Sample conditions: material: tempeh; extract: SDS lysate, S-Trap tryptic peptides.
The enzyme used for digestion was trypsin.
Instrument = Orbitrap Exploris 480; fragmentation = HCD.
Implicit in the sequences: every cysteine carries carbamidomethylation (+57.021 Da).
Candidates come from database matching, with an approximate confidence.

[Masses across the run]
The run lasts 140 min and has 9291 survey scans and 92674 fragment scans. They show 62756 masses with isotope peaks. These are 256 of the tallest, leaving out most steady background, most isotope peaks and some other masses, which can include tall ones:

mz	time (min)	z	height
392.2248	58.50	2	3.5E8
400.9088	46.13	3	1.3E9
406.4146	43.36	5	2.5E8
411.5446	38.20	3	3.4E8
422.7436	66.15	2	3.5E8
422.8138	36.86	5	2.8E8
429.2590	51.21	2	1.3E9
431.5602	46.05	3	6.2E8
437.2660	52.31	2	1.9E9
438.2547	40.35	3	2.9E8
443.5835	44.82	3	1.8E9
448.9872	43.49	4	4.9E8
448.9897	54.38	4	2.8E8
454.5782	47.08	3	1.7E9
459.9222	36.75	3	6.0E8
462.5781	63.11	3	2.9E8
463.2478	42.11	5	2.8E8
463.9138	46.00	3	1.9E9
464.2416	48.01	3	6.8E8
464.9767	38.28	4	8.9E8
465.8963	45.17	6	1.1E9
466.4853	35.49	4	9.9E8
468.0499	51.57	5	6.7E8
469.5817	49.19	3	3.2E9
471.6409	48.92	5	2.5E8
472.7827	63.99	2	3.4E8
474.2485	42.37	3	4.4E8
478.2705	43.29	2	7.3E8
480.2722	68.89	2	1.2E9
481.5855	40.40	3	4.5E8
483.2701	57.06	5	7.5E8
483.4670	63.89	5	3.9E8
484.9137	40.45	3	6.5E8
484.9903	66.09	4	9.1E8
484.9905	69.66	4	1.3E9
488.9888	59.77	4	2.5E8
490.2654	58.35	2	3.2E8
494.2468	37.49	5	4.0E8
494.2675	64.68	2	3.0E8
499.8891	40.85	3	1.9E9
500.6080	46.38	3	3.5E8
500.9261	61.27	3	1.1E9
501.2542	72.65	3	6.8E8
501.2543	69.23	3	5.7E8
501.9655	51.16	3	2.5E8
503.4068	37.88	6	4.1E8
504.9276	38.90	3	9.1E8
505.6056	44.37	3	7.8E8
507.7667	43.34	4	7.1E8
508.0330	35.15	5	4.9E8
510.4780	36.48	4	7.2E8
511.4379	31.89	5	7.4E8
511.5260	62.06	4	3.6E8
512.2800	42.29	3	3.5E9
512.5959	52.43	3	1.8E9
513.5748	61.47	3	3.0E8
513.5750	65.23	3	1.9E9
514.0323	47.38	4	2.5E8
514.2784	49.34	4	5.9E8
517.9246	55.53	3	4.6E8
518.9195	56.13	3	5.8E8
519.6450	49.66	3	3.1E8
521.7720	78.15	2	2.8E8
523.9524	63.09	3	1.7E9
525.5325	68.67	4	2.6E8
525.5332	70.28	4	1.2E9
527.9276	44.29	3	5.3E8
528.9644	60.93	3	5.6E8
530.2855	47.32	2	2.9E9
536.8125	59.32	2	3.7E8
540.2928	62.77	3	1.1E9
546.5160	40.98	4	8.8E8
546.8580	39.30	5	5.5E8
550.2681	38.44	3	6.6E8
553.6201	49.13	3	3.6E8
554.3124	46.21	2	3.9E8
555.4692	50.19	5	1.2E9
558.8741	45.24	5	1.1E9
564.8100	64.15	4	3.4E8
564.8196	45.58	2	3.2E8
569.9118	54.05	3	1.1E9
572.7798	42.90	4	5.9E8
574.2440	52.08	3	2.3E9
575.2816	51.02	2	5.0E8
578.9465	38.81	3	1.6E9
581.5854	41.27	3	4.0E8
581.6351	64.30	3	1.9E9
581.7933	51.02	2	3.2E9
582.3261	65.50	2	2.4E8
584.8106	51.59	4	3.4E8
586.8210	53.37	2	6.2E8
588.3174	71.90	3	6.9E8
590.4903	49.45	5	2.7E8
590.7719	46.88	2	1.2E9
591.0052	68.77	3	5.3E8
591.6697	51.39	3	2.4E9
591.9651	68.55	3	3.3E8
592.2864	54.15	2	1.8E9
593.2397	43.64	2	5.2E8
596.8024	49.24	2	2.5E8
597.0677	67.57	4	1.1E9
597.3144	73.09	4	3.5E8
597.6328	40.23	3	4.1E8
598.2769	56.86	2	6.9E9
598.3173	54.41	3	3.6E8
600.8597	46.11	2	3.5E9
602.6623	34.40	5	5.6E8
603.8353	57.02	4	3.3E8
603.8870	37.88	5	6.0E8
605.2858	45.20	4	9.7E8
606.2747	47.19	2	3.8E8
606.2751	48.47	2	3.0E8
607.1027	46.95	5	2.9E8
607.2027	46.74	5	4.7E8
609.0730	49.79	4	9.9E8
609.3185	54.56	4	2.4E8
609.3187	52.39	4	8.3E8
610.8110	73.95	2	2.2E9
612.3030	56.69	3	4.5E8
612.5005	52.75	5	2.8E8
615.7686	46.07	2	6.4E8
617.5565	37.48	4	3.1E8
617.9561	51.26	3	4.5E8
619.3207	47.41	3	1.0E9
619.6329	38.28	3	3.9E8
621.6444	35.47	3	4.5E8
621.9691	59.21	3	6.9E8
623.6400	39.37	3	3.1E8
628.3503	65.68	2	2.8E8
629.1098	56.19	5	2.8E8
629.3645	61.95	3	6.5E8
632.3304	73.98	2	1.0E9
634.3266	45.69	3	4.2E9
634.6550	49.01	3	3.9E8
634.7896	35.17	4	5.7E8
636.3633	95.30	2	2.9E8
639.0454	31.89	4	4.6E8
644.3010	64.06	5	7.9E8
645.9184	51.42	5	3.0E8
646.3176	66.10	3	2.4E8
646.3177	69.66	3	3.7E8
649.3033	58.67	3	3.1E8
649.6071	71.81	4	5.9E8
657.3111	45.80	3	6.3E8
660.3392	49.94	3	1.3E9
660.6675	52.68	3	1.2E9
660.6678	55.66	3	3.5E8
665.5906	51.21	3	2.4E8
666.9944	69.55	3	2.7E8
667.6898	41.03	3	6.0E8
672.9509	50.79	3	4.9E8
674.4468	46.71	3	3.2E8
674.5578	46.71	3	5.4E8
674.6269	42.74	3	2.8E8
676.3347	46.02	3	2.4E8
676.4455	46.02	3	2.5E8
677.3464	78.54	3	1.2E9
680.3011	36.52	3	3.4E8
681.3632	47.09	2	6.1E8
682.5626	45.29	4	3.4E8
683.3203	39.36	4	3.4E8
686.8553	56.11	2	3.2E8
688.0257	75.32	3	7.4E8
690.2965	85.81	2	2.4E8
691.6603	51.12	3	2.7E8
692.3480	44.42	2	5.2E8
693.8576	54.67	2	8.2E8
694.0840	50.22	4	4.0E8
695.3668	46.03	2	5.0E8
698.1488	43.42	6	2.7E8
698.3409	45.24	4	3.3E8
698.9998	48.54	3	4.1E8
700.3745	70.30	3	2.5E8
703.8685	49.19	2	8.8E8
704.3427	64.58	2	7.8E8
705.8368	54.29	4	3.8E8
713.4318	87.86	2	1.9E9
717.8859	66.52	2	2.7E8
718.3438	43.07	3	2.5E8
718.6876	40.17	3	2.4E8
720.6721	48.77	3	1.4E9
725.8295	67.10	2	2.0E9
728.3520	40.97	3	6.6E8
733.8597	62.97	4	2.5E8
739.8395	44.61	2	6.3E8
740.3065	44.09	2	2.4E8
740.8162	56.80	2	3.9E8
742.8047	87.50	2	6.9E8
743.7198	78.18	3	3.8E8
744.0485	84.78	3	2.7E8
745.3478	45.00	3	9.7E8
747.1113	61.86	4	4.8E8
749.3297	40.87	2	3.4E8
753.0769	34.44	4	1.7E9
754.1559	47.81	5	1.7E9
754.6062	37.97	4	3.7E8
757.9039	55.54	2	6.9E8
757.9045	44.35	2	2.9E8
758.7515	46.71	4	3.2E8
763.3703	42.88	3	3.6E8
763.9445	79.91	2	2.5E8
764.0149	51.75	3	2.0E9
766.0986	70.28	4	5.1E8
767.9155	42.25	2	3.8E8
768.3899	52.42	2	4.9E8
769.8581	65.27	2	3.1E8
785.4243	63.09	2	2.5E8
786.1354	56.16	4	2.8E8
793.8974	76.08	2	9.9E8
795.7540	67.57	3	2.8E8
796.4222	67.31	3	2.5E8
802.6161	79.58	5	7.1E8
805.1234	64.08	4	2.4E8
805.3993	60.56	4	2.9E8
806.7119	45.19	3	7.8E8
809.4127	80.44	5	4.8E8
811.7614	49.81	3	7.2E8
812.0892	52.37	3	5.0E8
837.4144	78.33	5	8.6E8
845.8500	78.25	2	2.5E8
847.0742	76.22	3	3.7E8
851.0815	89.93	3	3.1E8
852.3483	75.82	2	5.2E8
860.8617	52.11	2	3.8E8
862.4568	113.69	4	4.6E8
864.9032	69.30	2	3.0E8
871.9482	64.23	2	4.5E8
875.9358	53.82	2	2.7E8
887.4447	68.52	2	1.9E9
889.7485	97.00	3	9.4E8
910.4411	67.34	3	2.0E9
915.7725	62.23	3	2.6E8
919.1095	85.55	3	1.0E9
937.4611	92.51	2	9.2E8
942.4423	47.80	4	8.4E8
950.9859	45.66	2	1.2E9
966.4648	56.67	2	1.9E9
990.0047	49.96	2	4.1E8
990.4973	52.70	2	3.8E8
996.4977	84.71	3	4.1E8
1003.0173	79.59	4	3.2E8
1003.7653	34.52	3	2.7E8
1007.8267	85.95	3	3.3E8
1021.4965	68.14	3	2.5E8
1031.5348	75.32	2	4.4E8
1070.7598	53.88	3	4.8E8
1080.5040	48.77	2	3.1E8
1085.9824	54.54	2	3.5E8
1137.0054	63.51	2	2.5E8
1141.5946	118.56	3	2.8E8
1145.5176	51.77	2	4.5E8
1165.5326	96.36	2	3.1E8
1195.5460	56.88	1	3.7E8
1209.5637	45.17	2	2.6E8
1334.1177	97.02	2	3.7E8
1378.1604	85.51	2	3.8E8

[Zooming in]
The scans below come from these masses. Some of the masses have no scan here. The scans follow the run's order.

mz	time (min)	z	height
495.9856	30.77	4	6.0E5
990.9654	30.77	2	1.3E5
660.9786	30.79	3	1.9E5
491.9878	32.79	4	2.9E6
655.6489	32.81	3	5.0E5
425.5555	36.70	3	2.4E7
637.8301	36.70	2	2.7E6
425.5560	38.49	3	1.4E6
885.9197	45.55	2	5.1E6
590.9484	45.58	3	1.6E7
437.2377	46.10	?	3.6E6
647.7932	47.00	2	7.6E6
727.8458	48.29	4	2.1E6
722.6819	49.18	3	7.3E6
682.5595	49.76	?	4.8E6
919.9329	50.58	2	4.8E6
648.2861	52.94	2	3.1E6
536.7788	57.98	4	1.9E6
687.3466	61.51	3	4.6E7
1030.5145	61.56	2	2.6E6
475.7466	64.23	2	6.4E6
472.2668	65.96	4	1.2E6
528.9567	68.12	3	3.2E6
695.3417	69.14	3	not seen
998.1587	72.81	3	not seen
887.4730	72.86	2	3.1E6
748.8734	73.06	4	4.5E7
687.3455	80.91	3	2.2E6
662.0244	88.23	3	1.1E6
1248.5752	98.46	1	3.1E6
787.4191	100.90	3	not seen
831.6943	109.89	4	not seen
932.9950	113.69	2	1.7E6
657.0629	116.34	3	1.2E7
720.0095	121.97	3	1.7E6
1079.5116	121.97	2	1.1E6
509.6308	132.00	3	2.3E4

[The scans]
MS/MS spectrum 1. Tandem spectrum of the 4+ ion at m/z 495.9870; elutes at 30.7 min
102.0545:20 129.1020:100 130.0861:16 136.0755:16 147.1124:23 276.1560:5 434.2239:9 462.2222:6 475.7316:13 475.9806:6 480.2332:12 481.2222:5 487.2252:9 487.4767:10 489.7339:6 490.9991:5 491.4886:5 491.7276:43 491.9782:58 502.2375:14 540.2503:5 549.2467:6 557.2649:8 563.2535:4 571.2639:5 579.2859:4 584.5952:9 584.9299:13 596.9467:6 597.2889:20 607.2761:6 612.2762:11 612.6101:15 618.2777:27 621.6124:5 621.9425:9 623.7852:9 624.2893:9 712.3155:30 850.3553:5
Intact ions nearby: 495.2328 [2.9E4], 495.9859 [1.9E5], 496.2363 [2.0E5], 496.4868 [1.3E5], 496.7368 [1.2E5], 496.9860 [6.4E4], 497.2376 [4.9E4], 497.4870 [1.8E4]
Candidate peptides:
1. KTTM(+15.99)EKGGEYKDYSAEK (prob. 99%)
Assigned peaks:
y1 147.1124
y2 276.1560
y4 434.2239
y5 597.2889
y6 712.3155
y8^2+ 502.2375
y11^2+ 623.7852
y15^3+ 584.5952
y16^3+ 618.2777
b5 607.2761
b9^2+ 489.7339
b10^2+ 571.2639
b12^3+ 462.2222
b16^3+ 612.2762
y1-18 129.1020
y1-17 130.0861
y5-18 579.2859
b9-17^2+ 481.2222
prec-18^4+ 491.4886
prec-17^4+ 491.7276
imm(E) 102.0545
imm(Y) 136.0755
prec-17^4+ iso1 491.9782
y15^3+ iso1 584.9299
b16^3+ iso1 612.6101
y11^2+ iso1 624.2893

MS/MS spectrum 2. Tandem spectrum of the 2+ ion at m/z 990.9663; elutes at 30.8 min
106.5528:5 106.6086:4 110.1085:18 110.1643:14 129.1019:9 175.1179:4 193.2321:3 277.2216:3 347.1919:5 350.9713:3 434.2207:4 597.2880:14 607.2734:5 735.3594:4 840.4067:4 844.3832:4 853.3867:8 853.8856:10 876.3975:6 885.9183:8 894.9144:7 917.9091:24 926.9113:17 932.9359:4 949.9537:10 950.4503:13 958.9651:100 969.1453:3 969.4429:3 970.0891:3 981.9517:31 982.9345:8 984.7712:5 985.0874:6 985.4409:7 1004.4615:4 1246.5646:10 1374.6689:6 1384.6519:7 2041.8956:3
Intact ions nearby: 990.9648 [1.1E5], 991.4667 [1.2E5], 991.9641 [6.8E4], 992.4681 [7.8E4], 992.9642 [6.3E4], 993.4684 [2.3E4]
The same neutral mass as scan 1, in a different charge state and at about the same time. Shared peaks include scan 1's b5, y4 and y5.
Candidate peptides:
1. KTTM(+15.99)EKGGEYKDYSAEK (prob. 99%)
Assigned peaks:
y3 347.1919
y4 434.2207
y5 597.2880
y7 840.4067
y11 1246.5646
y12 1374.6689
y15^2+ 876.3975
y16^2+ 926.9113
b5 607.2734
b6 735.3594
b12 1384.6519
b15^2+ 853.3867
b16^2+ 917.9091
y1-18 129.1019
y16-64^2+ 894.9144
b15-18^2+ 844.3832
prec-64^2+ 958.9651
prec-18^2+ 981.9517
b15^2+ iso1 853.8856

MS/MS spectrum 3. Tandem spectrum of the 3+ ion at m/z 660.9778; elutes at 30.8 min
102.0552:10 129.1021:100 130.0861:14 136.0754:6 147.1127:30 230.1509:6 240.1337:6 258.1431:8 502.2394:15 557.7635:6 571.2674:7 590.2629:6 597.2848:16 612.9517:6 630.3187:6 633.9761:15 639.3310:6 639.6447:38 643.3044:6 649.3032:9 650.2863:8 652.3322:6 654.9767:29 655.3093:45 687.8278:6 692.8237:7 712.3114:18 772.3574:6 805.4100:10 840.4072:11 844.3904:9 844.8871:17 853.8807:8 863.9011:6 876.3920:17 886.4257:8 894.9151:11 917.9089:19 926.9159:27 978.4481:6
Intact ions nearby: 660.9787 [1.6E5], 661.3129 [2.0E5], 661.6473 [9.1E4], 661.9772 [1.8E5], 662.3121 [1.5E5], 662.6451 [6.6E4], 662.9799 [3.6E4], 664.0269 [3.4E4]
Same neutral mass as scan 2, at another charge and at about the same time. Recurring here: scan 2's b16^2+, y5, y7, y15^2+ and y16^2+.
Candidate peptides:
1. KTTM(+15.99)EKGGEYKDYSAEK (prob. 99%)
Assigned peaks:
y1 147.1127
y5 597.2848
y6 712.3114
y7 840.4072
y8^2+ 502.2394
y12^2+ 687.8278
y15^2+ 876.3920
y16^2+ 926.9159
b2 230.1509
b9 978.4481
b10^2+ 571.2674
b12^2+ 692.8237
b16^2+ 917.9089
y1-18 129.1021
y1-17 130.0861
y2-18 258.1431
y16-64^2+ 894.9151
b15-18^2+ 844.3904
prec-64^3+ 639.6447
prec-18^3+ 654.9767
prec-17^3+ 655.3093
imm(E) 102.0552
imm(Y) 136.0754
b15-18^2+ iso1 844.8871

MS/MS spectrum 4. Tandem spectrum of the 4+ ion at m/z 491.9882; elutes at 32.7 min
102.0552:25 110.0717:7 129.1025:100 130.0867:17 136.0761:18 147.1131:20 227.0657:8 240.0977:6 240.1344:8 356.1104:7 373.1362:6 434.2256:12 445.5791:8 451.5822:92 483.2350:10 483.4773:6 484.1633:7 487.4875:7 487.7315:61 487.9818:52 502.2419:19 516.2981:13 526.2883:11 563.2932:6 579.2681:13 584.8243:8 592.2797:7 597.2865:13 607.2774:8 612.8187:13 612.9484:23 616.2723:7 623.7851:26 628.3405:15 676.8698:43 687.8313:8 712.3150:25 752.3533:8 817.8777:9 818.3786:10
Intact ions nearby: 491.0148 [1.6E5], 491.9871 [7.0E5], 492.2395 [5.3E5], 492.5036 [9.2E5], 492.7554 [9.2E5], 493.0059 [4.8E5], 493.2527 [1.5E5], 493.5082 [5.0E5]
Relative to scan 3, the neutral mass is about 15.99 Da lighter. The peaks in common include that scan's y1, y5, y6, y8^2+ and y12^2+.
Candidate peptides:
1. KTTMEKGGEYKDYSAEK (prob. 99%)
Assigned peaks:
y1 147.1131
y4 434.2256
y5 597.2865
y6 712.3150
y8^2+ 502.2419
y11^2+ 623.7851
y12^2+ 687.8313
y13^2+ 752.3533
y14^2+ 817.8777
y15^3+ 579.2681
y16^3+ 612.9484
y1-18 129.1025
y1-17 130.0867
prec-18^4+ 487.4875
prec-17^4+ 487.7315
imm(E) 102.0552
imm(Y) 136.0761
prec-17^4+ iso1 487.9818
y14^2+ iso1 818.3786

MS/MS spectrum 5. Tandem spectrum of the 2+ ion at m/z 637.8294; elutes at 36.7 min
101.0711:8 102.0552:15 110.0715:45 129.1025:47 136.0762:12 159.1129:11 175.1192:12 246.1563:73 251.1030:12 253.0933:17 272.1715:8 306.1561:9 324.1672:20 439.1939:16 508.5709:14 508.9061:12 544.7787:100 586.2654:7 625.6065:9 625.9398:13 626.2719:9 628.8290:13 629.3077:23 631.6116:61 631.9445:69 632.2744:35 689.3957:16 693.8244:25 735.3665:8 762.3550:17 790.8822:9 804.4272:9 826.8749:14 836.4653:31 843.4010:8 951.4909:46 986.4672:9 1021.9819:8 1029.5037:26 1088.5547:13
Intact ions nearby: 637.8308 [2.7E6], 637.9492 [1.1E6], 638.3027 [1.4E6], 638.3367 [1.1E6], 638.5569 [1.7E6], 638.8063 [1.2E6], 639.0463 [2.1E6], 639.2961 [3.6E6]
Candidate peptides:
1. SVHDFTVKDAR (prob. 99%)
Assigned peaks:
y1 175.1192
y2 246.1563
y6 689.3957
y7 836.4653
y8 951.4909
y9 1088.5547
y9^2+ 544.7787
b3 324.1672
b4 439.1939
b5 586.2654
b9 1029.5037
b3-18 306.1561
a2 159.1129
prec-18^2+ 628.8290
int HD 253.0933
imm(H) 110.0715

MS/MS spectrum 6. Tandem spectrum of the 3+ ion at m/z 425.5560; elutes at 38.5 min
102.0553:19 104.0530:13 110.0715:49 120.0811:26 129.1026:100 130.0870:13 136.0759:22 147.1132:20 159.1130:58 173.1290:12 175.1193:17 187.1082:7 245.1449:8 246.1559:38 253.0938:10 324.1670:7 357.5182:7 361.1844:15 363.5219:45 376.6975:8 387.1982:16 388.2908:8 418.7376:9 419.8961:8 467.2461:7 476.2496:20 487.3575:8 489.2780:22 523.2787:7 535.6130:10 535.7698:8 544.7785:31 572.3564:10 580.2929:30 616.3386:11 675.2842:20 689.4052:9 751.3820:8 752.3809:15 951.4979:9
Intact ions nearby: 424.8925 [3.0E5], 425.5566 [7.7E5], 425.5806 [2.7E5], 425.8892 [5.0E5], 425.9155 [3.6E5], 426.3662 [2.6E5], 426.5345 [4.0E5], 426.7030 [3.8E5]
Same neutral mass as scan 5, in a different charge state, but 2 min later. The peaks in common include that scan's b3, y1, y2, y6, y8 and y9^2+.
Candidate peptides:
1. SVHDFTVKDAR (prob. 99%)
Assigned peaks:
y1 175.1193
y2 246.1559
y3 361.1844
y4 489.2780
y4^2+ 245.1449
y6 689.4052
y7^2+ 418.7376
y8 951.4979
y8^2+ 476.2496
y9^2+ 544.7785
y9^3+ 363.5219
b2 187.1082
b3 324.1670
y8-18^2+ 467.2461
y9-18^2+ 535.7698
a2 159.1130
int HD 253.0938
imm(H) 110.0715
imm(F) 120.0811

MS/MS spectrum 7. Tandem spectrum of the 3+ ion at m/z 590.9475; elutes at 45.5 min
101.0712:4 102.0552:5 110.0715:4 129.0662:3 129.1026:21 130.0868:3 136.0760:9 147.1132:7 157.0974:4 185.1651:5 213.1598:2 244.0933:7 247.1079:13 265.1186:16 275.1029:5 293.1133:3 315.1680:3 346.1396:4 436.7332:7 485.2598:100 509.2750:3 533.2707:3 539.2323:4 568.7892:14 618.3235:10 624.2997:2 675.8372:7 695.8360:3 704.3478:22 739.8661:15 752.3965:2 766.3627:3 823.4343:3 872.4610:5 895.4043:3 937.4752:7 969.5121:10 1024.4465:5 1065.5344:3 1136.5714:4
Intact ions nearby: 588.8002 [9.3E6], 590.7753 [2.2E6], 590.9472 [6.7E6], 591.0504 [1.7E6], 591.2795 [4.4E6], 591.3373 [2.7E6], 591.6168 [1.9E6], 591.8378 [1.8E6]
Candidate peptides:
1. EYAGDVAQNAKDYAQK (prob. 99%)
Assigned peaks:
y1 147.1132
y4 509.2750
y5 624.2997
y6 752.3965
y7 823.4343
y8 937.4752
y9 1065.5344
y9^2+ 533.2707
y10 1136.5714
y10^2+ 568.7892
y11^2+ 618.3235
y12^2+ 675.8372
y13^2+ 704.3478
y14^2+ 739.8661
b2 293.1133
y1-18 129.1026
y1-17 130.0868
y13-17^2+ 695.8360
b2-18 275.1029
b3-18 346.1396
a1 102.0552
a2 265.1186
int AG 129.0662
int AGD 244.0933
int AKD 315.1680
imm(Q) 101.0712
imm(Y) 136.0760

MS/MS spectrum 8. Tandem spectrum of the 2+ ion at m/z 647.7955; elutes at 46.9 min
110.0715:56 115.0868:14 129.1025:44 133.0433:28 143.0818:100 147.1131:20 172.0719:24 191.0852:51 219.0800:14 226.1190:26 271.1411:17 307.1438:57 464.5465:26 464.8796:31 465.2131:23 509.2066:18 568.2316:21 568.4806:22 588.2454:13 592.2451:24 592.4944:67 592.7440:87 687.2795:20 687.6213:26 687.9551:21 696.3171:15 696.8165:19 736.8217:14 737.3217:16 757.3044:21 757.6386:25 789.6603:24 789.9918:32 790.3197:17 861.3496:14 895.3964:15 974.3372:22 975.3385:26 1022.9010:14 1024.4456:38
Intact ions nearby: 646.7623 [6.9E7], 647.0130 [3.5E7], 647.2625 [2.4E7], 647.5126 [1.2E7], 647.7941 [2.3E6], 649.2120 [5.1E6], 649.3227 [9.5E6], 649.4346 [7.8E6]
Candidate peptides:
1. NGVEENICTMK (prob. 90%)
Assigned peaks:
y1 147.1131
y7 895.3964
y8 1024.4456
b2 172.0719
b3 271.1411
y1-18 129.1025
imm(C(cam)) 133.0433

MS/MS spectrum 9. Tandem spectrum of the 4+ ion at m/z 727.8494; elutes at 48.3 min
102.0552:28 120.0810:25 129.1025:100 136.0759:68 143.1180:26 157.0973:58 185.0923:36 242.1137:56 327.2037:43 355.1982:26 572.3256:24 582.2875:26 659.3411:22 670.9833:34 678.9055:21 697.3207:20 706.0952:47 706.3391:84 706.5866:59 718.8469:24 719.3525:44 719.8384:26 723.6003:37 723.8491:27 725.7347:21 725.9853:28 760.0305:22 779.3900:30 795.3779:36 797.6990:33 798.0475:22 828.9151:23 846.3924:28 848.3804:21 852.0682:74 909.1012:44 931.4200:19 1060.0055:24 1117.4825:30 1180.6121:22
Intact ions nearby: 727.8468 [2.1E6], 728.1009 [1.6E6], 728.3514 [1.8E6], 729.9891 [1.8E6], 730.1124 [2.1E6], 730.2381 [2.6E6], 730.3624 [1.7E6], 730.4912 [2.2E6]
Candidate peptides:
1. SPGIYNSATADNKTGSKVGEYADYGSQK (prob. 90%)
Assigned peaks:
y5 582.2875
y6 697.3207
y8 931.4200
y10 1117.4825
y15^2+ 795.3779
y20^2+ 1060.0055
y23^3+ 797.6990
y24^3+ 852.0682
b2 185.0923
b3 242.1137
b4 355.1982
y1-18 129.1025
a2 157.0973
a4 327.2037
prec-17^4+ 723.6003
imm(E) 102.0552
imm(Y) 136.0759
prec-17^4+ iso1 723.8491

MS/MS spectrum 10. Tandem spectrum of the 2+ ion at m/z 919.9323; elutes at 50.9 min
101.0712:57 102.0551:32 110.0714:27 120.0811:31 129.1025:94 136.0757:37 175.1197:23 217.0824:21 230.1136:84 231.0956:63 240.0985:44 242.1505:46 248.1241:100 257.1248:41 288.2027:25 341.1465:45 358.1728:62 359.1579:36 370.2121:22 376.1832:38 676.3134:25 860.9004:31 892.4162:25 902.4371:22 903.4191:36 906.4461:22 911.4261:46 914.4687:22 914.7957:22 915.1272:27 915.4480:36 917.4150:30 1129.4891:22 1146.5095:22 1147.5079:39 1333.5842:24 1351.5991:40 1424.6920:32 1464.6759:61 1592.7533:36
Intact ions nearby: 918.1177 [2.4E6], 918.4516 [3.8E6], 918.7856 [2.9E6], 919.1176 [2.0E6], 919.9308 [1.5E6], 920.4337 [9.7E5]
Candidate peptides:
1. ESAQSGKDNTQGFLQQT (prob. 85%)
Assigned peaks:
y2 248.1241
y3 376.1832
b2 217.0824
b11 1146.5095
y2-18 230.1136
y2-17 231.0956
y3-18 358.1728
y3-17 359.1579
b11-17 1129.4891
b13-17 1333.5842
a1 102.0551
prec-17^2+ 911.4261
imm(Q) 101.0712
imm(F) 120.0811

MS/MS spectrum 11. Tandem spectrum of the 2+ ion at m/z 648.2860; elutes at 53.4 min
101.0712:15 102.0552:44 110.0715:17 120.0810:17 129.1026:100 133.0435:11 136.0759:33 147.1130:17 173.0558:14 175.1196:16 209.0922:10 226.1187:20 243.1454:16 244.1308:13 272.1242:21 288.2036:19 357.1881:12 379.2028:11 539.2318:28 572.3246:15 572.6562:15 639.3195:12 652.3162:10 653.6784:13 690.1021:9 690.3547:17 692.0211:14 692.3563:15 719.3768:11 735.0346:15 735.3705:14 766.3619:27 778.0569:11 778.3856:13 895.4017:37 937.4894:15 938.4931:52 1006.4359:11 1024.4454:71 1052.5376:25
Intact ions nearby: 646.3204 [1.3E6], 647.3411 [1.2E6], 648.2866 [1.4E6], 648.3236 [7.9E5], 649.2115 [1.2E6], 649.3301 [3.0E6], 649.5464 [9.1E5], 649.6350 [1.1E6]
Compared with scan 8, this peptide measures about 0.98 Da heavier. Recurring here: scan 8's y1, y7 and y8. Moved by the same mass: that scan's b2 to 173.0558, b3 to 272.1242.
Candidate peptides:
1. N(+0.98)GVEENICTMK (prob. 98%)
Assigned peaks:
y1 147.1130
y3 379.2028
y4 539.2318
y5 652.3162
y6 766.3619
y7 895.4017
y8 1024.4454
b2 173.0558
b3 272.1242
y1-18 129.1026
y8-18 1006.4359
a3 244.1308
imm(E) 102.0552
imm(C(cam)) 133.0435

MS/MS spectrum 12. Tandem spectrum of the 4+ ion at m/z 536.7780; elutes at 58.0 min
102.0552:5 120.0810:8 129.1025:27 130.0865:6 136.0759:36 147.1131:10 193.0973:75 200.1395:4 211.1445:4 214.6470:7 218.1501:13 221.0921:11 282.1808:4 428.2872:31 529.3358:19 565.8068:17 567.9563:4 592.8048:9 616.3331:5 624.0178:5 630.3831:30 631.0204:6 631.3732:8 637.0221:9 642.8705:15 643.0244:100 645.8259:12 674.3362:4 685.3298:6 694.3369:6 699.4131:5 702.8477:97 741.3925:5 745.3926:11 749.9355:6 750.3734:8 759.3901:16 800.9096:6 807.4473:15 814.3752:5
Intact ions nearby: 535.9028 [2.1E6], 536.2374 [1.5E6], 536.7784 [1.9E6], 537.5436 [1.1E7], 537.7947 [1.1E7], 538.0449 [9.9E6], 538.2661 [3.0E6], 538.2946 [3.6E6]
Candidate peptides:
1. GTHFEIEVTPQDTVSEVKK (prob. 90%)
Assigned peaks:
y1 147.1131
y10^2+ 565.8068
y11^2+ 616.3331
b6 685.3298
b7 814.3752
y1-18 129.1025
y1-17 130.0865
imm(E) 102.0552
imm(F) 120.0810

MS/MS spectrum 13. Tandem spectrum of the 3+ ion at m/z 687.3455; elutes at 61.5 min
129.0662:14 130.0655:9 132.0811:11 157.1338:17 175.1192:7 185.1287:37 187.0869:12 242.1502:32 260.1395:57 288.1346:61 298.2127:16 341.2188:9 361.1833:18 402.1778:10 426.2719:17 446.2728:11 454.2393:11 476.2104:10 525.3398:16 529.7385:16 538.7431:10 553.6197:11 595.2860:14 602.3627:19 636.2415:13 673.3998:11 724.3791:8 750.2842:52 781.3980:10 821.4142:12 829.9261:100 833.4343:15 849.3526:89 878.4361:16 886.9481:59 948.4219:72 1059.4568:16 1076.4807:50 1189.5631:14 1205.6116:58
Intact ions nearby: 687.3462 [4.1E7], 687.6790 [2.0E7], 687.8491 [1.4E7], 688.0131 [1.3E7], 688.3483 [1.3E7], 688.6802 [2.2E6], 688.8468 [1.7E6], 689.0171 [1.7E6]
Candidate peptides:
1. TWNPNNKPFQCAGVALSR (prob. 99%)
Assigned peaks:
y1 175.1192
y4 446.2728
y6 602.3627
y7 673.3998
y8 833.4343
y11 1205.6116
y13^2+ 724.3791
y14^2+ 781.3980
y15^2+ 829.9261
y15^3+ 553.6197
y16^2+ 886.9481
b2 288.1346
b3 402.1778
y15-17^2+ 821.4142
y16-17^2+ 878.4361
a2 260.1395
int AG 129.0662
int AL-28 157.1338
int AL 185.1287
int GVAL 341.2188
int PNNK 454.2393

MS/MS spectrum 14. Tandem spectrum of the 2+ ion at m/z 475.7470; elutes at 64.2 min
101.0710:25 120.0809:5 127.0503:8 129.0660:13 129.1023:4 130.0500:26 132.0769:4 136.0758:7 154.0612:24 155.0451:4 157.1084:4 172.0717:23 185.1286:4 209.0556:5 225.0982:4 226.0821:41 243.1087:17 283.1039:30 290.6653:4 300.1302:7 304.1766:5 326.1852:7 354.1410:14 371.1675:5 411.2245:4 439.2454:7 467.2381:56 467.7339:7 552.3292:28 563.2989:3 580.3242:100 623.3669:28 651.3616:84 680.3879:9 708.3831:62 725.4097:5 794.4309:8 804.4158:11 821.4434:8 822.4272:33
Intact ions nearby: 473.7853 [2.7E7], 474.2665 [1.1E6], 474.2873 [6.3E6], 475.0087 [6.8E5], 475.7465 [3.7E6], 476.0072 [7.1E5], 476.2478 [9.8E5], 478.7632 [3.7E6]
Candidate peptides: none found

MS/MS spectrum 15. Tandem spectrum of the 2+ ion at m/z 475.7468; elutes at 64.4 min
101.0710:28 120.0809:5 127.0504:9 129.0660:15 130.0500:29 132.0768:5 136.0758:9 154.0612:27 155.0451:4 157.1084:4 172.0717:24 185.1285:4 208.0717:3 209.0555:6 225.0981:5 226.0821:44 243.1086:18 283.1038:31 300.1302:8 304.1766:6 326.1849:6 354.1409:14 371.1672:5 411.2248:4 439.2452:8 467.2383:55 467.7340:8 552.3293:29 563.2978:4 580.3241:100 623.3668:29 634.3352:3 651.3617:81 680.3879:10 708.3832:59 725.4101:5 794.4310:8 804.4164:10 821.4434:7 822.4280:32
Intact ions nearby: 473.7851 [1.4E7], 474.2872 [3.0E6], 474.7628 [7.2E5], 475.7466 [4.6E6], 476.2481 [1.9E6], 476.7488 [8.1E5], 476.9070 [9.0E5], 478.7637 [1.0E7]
Candidate peptides: no peptide assigned

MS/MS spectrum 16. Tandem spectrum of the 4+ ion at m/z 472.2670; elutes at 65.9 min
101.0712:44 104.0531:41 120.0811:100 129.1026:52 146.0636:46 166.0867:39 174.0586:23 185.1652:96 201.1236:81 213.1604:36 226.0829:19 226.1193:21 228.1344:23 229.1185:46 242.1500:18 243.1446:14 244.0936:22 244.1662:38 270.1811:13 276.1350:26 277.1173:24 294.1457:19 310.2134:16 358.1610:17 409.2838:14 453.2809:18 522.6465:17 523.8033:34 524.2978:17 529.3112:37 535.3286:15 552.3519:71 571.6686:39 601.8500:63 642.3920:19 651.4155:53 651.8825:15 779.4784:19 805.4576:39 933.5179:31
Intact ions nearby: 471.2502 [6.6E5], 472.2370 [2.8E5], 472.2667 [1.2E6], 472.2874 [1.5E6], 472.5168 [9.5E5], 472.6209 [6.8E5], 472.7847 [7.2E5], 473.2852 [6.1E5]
Candidate peptides:
1. (+42.01)-MFSAGHKIKGTVVLMPK (prob. 55%)
Assigned peaks:
y2 244.1662
y15^3+ 522.6465
y16^3+ 571.6686
b1 174.0586
y1-18 129.1026
a1 146.0636
imm(M) 104.0531
imm(F) 120.0811

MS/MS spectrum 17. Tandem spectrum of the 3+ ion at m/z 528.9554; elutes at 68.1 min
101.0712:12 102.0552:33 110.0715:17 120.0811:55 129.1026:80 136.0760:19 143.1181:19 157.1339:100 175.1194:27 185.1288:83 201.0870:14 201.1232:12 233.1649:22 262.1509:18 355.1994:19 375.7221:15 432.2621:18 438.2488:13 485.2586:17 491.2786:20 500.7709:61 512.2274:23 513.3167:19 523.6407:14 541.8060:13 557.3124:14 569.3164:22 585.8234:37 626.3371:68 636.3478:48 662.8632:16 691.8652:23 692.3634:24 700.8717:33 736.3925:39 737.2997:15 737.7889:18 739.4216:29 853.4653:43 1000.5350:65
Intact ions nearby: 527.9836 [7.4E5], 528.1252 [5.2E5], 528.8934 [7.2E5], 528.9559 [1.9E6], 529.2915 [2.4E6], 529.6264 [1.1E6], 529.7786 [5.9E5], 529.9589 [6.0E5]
Candidate peptides:
1. LAETGIFNLGHAVSR (prob. 99%)
Assigned peaks:
y1 175.1194
y2 262.1509
y4 432.2621
y5 569.3164
y6 626.3371
y7 739.4216
y8 853.4653
y9 1000.5350
y9^2+ 500.7709
y10^2+ 557.3124
y11^2+ 585.8234
y12^2+ 636.3478
y13^2+ 700.8717
y14^2+ 736.3925
b2 185.1288
y13-18^2+ 691.8652
a2 157.1339
int AE 201.0870
imm(E) 102.0552
imm(H) 110.0715
imm(F) 120.0811
y13-18^2+ iso1 692.3634

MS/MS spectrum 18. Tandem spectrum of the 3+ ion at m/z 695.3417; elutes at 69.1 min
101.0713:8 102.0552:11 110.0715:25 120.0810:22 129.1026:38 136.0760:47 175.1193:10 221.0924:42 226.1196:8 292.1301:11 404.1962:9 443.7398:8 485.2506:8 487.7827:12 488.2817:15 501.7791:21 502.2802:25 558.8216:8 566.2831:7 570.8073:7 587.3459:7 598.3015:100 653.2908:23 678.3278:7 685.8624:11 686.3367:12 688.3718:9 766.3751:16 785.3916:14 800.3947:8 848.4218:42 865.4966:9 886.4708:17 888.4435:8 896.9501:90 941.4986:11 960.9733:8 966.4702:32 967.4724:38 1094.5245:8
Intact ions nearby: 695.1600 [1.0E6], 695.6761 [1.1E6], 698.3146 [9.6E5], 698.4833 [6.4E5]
Candidate peptides:
1. YGAPPNYDVVNKLYEEGR (prob. 90%)
Assigned peaks:
y1 175.1193
y5 653.2908
y6 766.3751
y14^2+ 848.4218
y15^2+ 896.9501
y15^3+ 598.3015
y17^2+ 960.9733
b2 221.0924
b3 292.1301
y15-17^2+ 888.4435
int GAP 226.1196
imm(E) 102.0552
imm(Y) 136.0760

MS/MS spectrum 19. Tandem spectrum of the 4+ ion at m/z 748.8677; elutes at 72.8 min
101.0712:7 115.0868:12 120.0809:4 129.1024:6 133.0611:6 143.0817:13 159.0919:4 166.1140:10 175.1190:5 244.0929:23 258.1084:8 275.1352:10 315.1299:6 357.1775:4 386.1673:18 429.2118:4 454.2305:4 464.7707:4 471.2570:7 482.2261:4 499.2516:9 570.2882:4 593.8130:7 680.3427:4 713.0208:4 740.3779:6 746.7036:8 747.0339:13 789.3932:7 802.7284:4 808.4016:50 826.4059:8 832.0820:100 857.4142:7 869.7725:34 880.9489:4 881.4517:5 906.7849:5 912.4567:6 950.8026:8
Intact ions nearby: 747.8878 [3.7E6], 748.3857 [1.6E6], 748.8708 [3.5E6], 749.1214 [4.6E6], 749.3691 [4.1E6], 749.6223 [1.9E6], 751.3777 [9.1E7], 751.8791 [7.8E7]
Candidate peptides:
1. AADQIAGQTFNDVGRFDEEGVVNVERR (prob. 99%)
Assigned peaks:
y1 175.1190
y2^2+ 166.1140
y8^2+ 464.7707
y10^2+ 593.8130
y15^2+ 880.9489
y18^3+ 713.0208
y19^3+ 746.7036
y20^3+ 789.3932
y21^3+ 808.4016
y22^3+ 832.0820
y23^3+ 869.7725
y24^3+ 912.4567
y25^3+ 950.8026
b2 143.0817
b3 258.1084
b4 386.1673
b5 499.2516
b6 570.2882
b5-17 482.2261
a2 115.0868
a5 471.2570
int DQ 244.0929
int ADQ 315.1299
int DQI 357.1775
imm(Q) 101.0712
imm(F) 120.0809
y19^3+ iso1 747.0339
y15^2+ iso1 881.4517

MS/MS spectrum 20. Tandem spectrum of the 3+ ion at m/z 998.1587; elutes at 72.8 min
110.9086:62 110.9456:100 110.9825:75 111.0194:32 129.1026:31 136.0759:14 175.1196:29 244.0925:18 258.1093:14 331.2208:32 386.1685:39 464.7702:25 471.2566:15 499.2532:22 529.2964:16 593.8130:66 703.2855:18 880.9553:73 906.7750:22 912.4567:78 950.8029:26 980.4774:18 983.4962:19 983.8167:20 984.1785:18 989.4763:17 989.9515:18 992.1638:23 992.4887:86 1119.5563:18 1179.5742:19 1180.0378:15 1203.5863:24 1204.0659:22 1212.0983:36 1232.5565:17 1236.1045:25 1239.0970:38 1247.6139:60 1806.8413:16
The same neutral mass as scan 19, at another charge and at about the same time. Shared peaks include scan 19's b4, b5, y1, y8^2+, y10^2+, y15^2+, y24^3+ and y25^3+.
Candidate peptides:
1. AADQIAGQTFNDVGRFDEEGVVNVERR (prob. 90%)
Assigned peaks:
y1 175.1196
y2 331.2208
y8^2+ 464.7702
y9^2+ 529.2964
y10^2+ 593.8130
y15^2+ 880.9553
y19^2+ 1119.5563
y21^2+ 1212.0983
y22^2+ 1247.6139
y24^3+ 912.4567
y25^3+ 950.8029
b3 258.1093
b4 386.1685
b5 499.2532
b12 1232.5565
b17 1806.8413
y21-17^2+ 1203.5863
y22-17^2+ 1239.0970
a5 471.2566
prec-18^3+ 992.1638
prec-17^3+ 992.4887
int DQ 244.0925

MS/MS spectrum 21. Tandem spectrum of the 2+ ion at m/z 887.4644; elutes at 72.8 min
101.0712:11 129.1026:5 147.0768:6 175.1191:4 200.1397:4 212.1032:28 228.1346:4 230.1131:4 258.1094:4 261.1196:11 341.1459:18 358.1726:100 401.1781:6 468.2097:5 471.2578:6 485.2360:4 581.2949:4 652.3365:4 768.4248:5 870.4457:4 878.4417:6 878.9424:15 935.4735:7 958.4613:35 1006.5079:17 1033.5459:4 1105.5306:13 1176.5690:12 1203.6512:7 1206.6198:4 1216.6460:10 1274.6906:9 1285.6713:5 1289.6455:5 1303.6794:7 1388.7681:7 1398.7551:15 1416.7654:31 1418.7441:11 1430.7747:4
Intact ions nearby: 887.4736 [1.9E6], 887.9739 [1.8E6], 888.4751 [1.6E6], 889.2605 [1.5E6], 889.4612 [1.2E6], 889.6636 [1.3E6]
Candidate peptides:
1. NTQGVAGLGHAPISLPNQ (prob. 99%)
Assigned peaks:
y1 147.0768
y2 261.1196
y3 358.1726
y4 471.2578
y7 768.4248
y10 1033.5459
y12 1203.6512
y13 1274.6906
y15 1430.7747
b4 401.1781
b10 935.4735
b11 1006.5079
b13 1216.6460
b14 1303.6794
b14^2+ 652.3365
b15 1416.7654
y3-17 341.1459
b14-18 1285.6713
b15-18 1398.7551
a15 1388.7681
int PN 212.1032
int GVA 228.1346
int TQ 230.1131
imm(Q) 101.0712

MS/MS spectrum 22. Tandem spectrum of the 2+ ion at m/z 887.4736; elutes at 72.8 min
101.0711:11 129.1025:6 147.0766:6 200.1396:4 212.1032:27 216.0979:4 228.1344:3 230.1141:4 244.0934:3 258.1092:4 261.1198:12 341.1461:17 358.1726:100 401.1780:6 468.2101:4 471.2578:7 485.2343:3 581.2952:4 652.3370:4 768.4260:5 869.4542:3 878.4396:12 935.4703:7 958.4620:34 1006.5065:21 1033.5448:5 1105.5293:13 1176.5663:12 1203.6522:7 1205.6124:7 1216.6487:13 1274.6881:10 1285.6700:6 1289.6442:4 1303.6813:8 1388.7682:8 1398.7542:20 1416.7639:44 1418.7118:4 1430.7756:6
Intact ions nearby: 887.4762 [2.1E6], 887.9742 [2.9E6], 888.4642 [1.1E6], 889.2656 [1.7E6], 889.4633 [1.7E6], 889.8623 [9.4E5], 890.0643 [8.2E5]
The same precursor as scan 21 and at about the same time. Shared peaks include that scan's y2, y3, y4, y7, y10, y12, y13 and y15.
Candidate peptides:
1. NTQGVAGLGHAPISLPNQ (prob. 99%)
Assigned peaks:
y1 147.0766
y2 261.1198
y3 358.1726
y4 471.2578
y7 768.4260
y10 1033.5448
y12 1203.6522
y13 1274.6881
y15 1430.7756
b2 216.0979
b4 401.1780
b10 935.4703
b11 1006.5065
b13 1216.6487
b14 1303.6813
b14^2+ 652.3370
b15 1416.7639
y2-17 244.0934
y3-17 341.1461
b14-18 1285.6700
b15-18 1398.7542
a15 1388.7682
int PN 212.1032
int GVA 228.1344
int TQ 230.1141
imm(Q) 101.0711

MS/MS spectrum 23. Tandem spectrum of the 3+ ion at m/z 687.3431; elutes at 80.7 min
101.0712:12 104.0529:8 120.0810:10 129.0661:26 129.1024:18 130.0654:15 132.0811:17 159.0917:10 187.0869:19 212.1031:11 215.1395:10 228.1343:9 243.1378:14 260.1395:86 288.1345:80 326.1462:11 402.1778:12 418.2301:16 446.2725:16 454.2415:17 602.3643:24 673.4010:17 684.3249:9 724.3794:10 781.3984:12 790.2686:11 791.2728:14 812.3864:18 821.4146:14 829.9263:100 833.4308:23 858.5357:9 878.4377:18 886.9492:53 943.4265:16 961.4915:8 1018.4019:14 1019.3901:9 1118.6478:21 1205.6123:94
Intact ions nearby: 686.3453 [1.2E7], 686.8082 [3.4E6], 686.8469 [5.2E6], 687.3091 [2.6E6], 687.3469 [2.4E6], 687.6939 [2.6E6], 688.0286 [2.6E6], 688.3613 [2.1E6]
Same precursor as scan 13, but 19 min later. Recurring here: scan 13's y6, y7, y8, y11, y13^2+, y14^2+, y15^2+ and y16^2+.
Candidate peptides:
1. TWNPNNKPFQCAGVALSR (prob. 99%)
Assigned peaks:
y4 446.2725
y6 602.3643
y7 673.4010
y8 833.4308
y9 961.4915
y11 1205.6123
y13^2+ 724.3794
y14^2+ 781.3984
y15^2+ 829.9263
y16^2+ 886.9492
b2 288.1345
b3 402.1778
y15-17^2+ 821.4146
y16-17^2+ 878.4377
a2 260.1395
int AG 129.0661
int NP 212.1031
int AGV 228.1343
int NPN 326.1462
int PNNK 454.2415
imm(Q) 101.0712
imm(F) 120.0810
imm(W) 159.0917

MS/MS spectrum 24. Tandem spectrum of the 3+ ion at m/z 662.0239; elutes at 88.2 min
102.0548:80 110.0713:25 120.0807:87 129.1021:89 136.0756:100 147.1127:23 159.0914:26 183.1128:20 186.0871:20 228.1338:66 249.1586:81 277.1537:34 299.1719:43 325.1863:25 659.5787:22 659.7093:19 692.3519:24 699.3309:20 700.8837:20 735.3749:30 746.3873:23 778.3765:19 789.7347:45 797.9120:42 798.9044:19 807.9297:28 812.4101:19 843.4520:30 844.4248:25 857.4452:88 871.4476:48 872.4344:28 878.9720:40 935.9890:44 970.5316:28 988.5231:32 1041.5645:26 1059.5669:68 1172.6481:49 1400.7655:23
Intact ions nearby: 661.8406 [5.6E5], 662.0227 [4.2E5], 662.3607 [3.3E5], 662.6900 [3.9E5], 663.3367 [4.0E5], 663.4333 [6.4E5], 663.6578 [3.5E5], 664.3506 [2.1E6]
Candidate peptides:
1. INAADVDIIANELELDKK (prob. 99%)
Assigned peaks:
y1 147.1127
y8 988.5231
y9 1059.5669
y10 1172.6481
y12 1400.7655
y12^2+ 700.8837
y14^2+ 807.9297
y15^2+ 843.4520
y16^2+ 878.9720
y17^2+ 935.9890
b2 228.1338
b3 299.1719
b7 699.3309
b8 812.4101
y1-18 129.1021
y8-18 970.5316
y9-18 1041.5645
int NA 186.0871
imm(E) 102.0548

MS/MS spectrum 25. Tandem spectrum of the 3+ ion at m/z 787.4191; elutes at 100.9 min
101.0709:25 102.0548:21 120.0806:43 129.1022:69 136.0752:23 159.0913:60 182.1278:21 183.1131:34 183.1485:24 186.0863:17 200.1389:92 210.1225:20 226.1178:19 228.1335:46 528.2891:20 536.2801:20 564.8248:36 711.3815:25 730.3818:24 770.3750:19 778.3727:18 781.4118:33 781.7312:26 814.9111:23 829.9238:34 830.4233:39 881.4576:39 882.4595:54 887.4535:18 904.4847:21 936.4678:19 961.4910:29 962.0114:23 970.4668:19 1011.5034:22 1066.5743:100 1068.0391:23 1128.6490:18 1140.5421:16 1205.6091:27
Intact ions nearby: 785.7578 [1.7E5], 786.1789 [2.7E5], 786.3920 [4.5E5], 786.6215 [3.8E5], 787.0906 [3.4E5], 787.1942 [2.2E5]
Candidate peptides:
1. QVPIDAVFQKDEMIDIIGVTK as its M+1 isotope (prob. 20%)
2. QVPIDAVFQ(+0.98)KDEMIDIIGVTK (prob. 5%)
Assigned peaks for the leading candidate:
y17^2+ 961.4910
y19^2+ 1066.5743
y19^3+ 711.3815
b2 228.1335
y1-18 129.1022
b2-18 210.1225
b5-17 536.2801
a1 101.0709
a2 200.1389
prec-17^3+ 781.4118
imm(E) 102.0548
imm(F) 120.0806

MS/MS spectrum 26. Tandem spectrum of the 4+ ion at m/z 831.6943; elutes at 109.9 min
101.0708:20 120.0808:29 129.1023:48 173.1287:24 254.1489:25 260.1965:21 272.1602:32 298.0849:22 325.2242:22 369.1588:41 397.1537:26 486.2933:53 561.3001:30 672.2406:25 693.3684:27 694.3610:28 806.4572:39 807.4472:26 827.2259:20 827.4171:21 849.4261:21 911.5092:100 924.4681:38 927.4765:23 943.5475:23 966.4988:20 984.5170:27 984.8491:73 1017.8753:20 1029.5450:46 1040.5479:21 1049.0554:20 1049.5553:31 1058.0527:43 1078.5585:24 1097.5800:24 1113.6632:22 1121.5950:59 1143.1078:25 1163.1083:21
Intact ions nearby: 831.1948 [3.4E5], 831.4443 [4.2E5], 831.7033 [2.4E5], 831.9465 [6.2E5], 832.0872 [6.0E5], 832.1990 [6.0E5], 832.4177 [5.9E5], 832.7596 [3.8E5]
Candidate peptides:
1. LGKNGVEEVLGLGPLSDFEQQGLESLKPELK (prob. 90%)
Assigned peaks:
y2 260.1965
y4 486.2933
y8 943.5475
y10 1113.6632
y16^2+ 924.4681
y18^2+ 1029.5450
y19^2+ 1058.0527
y21^2+ 1143.1078
b8 827.4171
y1-18 129.1023
y19-18^2+ 1049.0554
imm(Q) 101.0708
imm(F) 120.0808
y19-18^2+ iso1 1049.5553

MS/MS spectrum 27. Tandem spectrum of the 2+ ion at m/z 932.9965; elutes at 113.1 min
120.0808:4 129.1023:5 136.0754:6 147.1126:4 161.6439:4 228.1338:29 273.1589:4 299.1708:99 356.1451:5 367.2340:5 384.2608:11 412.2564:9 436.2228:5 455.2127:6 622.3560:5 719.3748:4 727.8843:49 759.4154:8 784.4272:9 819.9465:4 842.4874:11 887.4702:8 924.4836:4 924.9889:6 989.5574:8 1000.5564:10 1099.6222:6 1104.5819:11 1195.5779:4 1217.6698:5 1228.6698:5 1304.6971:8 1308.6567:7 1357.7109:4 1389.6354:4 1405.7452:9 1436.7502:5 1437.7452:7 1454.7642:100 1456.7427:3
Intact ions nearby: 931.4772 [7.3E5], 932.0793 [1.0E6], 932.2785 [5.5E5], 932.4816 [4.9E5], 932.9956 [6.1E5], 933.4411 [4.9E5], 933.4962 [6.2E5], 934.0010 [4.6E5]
Candidate peptides:
1. SVTTATSLDFPALSWLR (prob. 90%)
Assigned peaks:
y7 842.4874
y8 989.5574
y9 1104.5819
y10 1217.6698
y12 1405.7452
prec-17^2+ 924.4836
imm(F) 120.0808
prec-17^2+ iso1 924.9889

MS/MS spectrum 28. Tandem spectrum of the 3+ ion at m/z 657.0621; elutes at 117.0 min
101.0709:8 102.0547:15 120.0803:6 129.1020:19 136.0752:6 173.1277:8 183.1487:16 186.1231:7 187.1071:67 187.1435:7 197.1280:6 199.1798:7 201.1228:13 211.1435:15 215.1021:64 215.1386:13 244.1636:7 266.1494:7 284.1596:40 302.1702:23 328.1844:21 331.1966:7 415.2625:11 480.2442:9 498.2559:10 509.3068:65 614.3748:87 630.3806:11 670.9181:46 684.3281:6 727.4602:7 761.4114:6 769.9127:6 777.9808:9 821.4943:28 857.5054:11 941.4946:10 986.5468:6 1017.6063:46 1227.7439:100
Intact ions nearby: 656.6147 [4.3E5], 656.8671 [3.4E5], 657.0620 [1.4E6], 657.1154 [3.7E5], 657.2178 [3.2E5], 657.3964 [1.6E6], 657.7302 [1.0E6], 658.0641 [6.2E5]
Candidate peptides:
1. DVISTIIPLPVIKELYR (prob. 99%)
Assigned peaks:
y6 821.4943
y8 1017.6063
y8^2+ 509.3068
y10 1227.7439
y10^2+ 614.3748
y11^2+ 670.9181
y12^2+ 727.4602
y13^2+ 777.9808
b2 215.1021
b3 328.1844
b5-18 498.2559
a2 187.1071
int IS-28 173.1277
int IP-28 183.1487
int TI-28 187.1435
int PV 197.1280
int IS 201.1228
int IP 211.1435
int TI 215.1386
int IST-18 284.1596
int IST 302.1702
imm(E) 102.0547
imm(Y) 136.0752
Probably co-isolated: LRSPDDERKQIVTVEGGLSVISPK (4+), giving y2 244.1636, y3 331.1966, y6 630.3806, b6 684.3281, y9 857.5054, y10 986.5468

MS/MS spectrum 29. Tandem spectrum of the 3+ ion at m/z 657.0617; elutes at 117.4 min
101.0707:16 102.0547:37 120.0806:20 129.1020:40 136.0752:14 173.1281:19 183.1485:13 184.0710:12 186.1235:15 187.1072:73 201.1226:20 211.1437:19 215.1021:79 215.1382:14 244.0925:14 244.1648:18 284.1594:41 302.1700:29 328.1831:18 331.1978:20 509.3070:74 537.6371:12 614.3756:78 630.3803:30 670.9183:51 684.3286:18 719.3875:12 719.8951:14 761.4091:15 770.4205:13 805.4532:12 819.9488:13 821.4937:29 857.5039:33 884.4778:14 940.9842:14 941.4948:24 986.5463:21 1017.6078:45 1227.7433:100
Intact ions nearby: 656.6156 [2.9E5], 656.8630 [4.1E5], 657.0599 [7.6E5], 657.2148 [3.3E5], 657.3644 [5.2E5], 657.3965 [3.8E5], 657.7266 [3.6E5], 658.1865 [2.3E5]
The same precursor as scan 28 and at about the same time. Recurring here: that scan's b2, b3, y6, y8, y8^2+, y10, y10^2+ and y11^2+.
Candidate peptides:
1. DVISTIIPLPVIKELYR (prob. 90%)
Assigned peaks:
y6 821.4937
y8 1017.6078
y8^2+ 509.3070
y10 1227.7433
y10^2+ 614.3756
y11^2+ 670.9183
b2 215.1021
b3 328.1831
a2 187.1072
int IS-28 173.1281
int IP-28 183.1485
int IS 201.1226
int IP 211.1437
int TI 215.1382
int IST-18 284.1594
int IST 302.1700
imm(E) 102.0547
imm(Y) 136.0752
Probably co-isolated: LRSPDDERKQIVTVEGGLSVISPK (4+), giving y2 244.1648, y3 331.1978, y6 630.3803, b6 684.3286, y9 857.5039, y10 986.5463

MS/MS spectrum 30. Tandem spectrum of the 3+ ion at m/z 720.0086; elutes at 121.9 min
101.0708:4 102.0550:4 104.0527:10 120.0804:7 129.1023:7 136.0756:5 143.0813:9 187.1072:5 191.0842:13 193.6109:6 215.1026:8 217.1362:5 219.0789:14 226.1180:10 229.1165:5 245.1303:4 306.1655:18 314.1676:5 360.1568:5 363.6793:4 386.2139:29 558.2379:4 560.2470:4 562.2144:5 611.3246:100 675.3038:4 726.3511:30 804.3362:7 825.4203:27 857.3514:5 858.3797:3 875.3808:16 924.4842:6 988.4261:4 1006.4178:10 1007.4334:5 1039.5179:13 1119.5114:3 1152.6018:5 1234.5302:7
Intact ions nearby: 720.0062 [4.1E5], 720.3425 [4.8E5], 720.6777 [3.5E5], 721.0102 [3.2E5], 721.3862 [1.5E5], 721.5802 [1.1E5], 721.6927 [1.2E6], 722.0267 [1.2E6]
Candidate peptides:
1. SMVDELEAMLDVVDPQPGGR (prob. 99%)
Assigned peaks:
y4 386.2139
y4^2+ 193.6109
y6 611.3246
y6^2+ 306.1655
y7 726.3511
y7^2+ 363.6793
y8 825.4203
y9 924.4842
y10 1039.5179
y11 1152.6018
b2 219.0789
b5 562.2144
b6 675.3038
b7 804.3362
b8 875.3808
b9 1006.4178
b10 1119.5114
b11 1234.5302
a2 191.0842
int VD-28 187.1072
int VD 215.1026
int ML-28 217.1362
int PQ 226.1180
int LD 229.1165
int ML 245.1303
int LEA 314.1676
int MLD 360.1568
imm(Q) 101.0708
imm(E) 102.0550
imm(M) 104.0527

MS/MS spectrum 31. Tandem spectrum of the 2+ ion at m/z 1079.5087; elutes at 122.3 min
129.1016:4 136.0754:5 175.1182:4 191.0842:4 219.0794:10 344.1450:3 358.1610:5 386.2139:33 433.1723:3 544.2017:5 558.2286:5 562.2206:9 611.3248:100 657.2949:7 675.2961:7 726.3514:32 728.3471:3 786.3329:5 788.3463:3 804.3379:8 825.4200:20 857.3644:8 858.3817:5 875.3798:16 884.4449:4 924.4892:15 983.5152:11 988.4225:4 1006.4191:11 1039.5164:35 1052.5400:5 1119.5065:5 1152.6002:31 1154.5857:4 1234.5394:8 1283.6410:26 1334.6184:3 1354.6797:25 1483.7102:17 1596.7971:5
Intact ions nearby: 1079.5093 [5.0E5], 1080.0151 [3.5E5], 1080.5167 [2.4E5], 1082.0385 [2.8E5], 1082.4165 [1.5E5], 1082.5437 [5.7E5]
Same neutral mass as scan 30, at another charge and at about the same time. Recurring here: that scan's b11, y4, y6, y7, y8, y9, y10 and y11.
Candidate peptides:
1. SMVDELEAMLDVVDPQPGGR (prob. 99%)
Assigned peaks:
y1 175.1182
y4 386.2139
y6 611.3248
y7 726.3514
y8 825.4200
y9 924.4892
y10 1039.5164
y11 1152.6002
y12 1283.6410
y13 1354.6797
y14 1483.7102
y15 1596.7971
b2 219.0794
b4 433.1723
b5 562.2206
b6 675.2961
b7 804.3379
b8 875.3798
b9 1006.4191
b10 1119.5065
b11 1234.5394
b5-18 544.2017
b6-18 657.2949
b7-18 786.3329
b8-18 857.3644
a2 191.0842
int VDE 344.1450
int DEL 358.1610

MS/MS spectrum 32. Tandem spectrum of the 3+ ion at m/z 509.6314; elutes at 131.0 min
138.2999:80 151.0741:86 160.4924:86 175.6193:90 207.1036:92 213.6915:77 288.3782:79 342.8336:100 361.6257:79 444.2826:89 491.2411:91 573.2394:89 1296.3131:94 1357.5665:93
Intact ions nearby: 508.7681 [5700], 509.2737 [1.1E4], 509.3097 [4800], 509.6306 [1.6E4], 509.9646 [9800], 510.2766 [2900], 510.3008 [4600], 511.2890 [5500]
Candidate peptides:
1. IPDSINELKSLK(+42.01)K (prob. 15%)
2. IPDSINELK(+42.01)SLKK (prob. 10%)
3. IPDSINELKSLKK(+42.01) (prob. 5%)
Too few site-determining ions to place the modification firmly.
Assigned peaks for the leading candidate:
y7^2+ 444.2826

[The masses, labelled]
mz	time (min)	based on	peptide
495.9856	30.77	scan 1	KTTM(+15.99)EKGGEYKDYSAEK
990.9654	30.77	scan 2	KTTM(+15.99)EKGGEYKDYSAEK
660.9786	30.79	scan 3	KTTM(+15.99)EKGGEYKDYSAEK
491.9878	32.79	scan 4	KTTMEKGGEYKDYSAEK
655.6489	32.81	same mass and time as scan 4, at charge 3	KTTMEKGGEYKDYSAEK
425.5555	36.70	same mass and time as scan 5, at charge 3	SVHDFTVKDAR
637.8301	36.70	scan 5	SVHDFTVKDAR
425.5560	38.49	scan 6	SVHDFTVKDAR
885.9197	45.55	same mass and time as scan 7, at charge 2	EYAGDVAQNAKDYAQK
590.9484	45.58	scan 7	EYAGDVAQNAKDYAQK
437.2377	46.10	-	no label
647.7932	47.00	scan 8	NGVEENICTMK
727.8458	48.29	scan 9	SPGIYNSATADNKTGSKVGEYADYGSQK
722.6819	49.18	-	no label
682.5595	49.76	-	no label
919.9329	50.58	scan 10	ESAQSGKDNTQGFLQQT
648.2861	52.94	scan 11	N(+0.98)GVEENICTMK
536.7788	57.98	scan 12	GTHFEIEVTPQDTVSEVKK
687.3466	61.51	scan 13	TWNPNNKPFQCAGVALSR
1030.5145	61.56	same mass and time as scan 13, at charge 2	TWNPNNKPFQCAGVALSR
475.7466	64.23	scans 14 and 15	no label
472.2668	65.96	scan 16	(+42.01)-MFSAGHKIKGTVVLMPK (uncertain)
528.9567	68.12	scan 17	LAETGIFNLGHAVSR
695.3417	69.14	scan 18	YGAPPNYDVVNKLYEEGR
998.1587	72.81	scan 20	AADQIAGQTFNDVGRFDEEGVVNVERR
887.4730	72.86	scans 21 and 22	NTQGVAGLGHAPISLPNQ
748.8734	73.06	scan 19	AADQIAGQTFNDVGRFDEEGVVNVERR
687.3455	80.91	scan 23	TWNPNNKPFQCAGVALSR
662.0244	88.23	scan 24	INAADVDIIANELELDKK
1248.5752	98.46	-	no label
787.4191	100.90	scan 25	QVPIDAVFQKDEMIDIIGVTK as its M+1 isotope (only a guess)
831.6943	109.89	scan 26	LGKNGVEEVLGLGPLSDFEQQGLESLKPELK
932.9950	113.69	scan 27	SVTTATSLDFPALSWLR
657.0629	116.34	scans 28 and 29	DVISTIIPLPVIKELYR
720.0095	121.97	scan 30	SMVDELEAMLDVVDPQPGGR
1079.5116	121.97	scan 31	SMVDELEAMLDVVDPQPGGR
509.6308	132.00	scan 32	IPDSINELKSLK(+42.01)K (only a guess)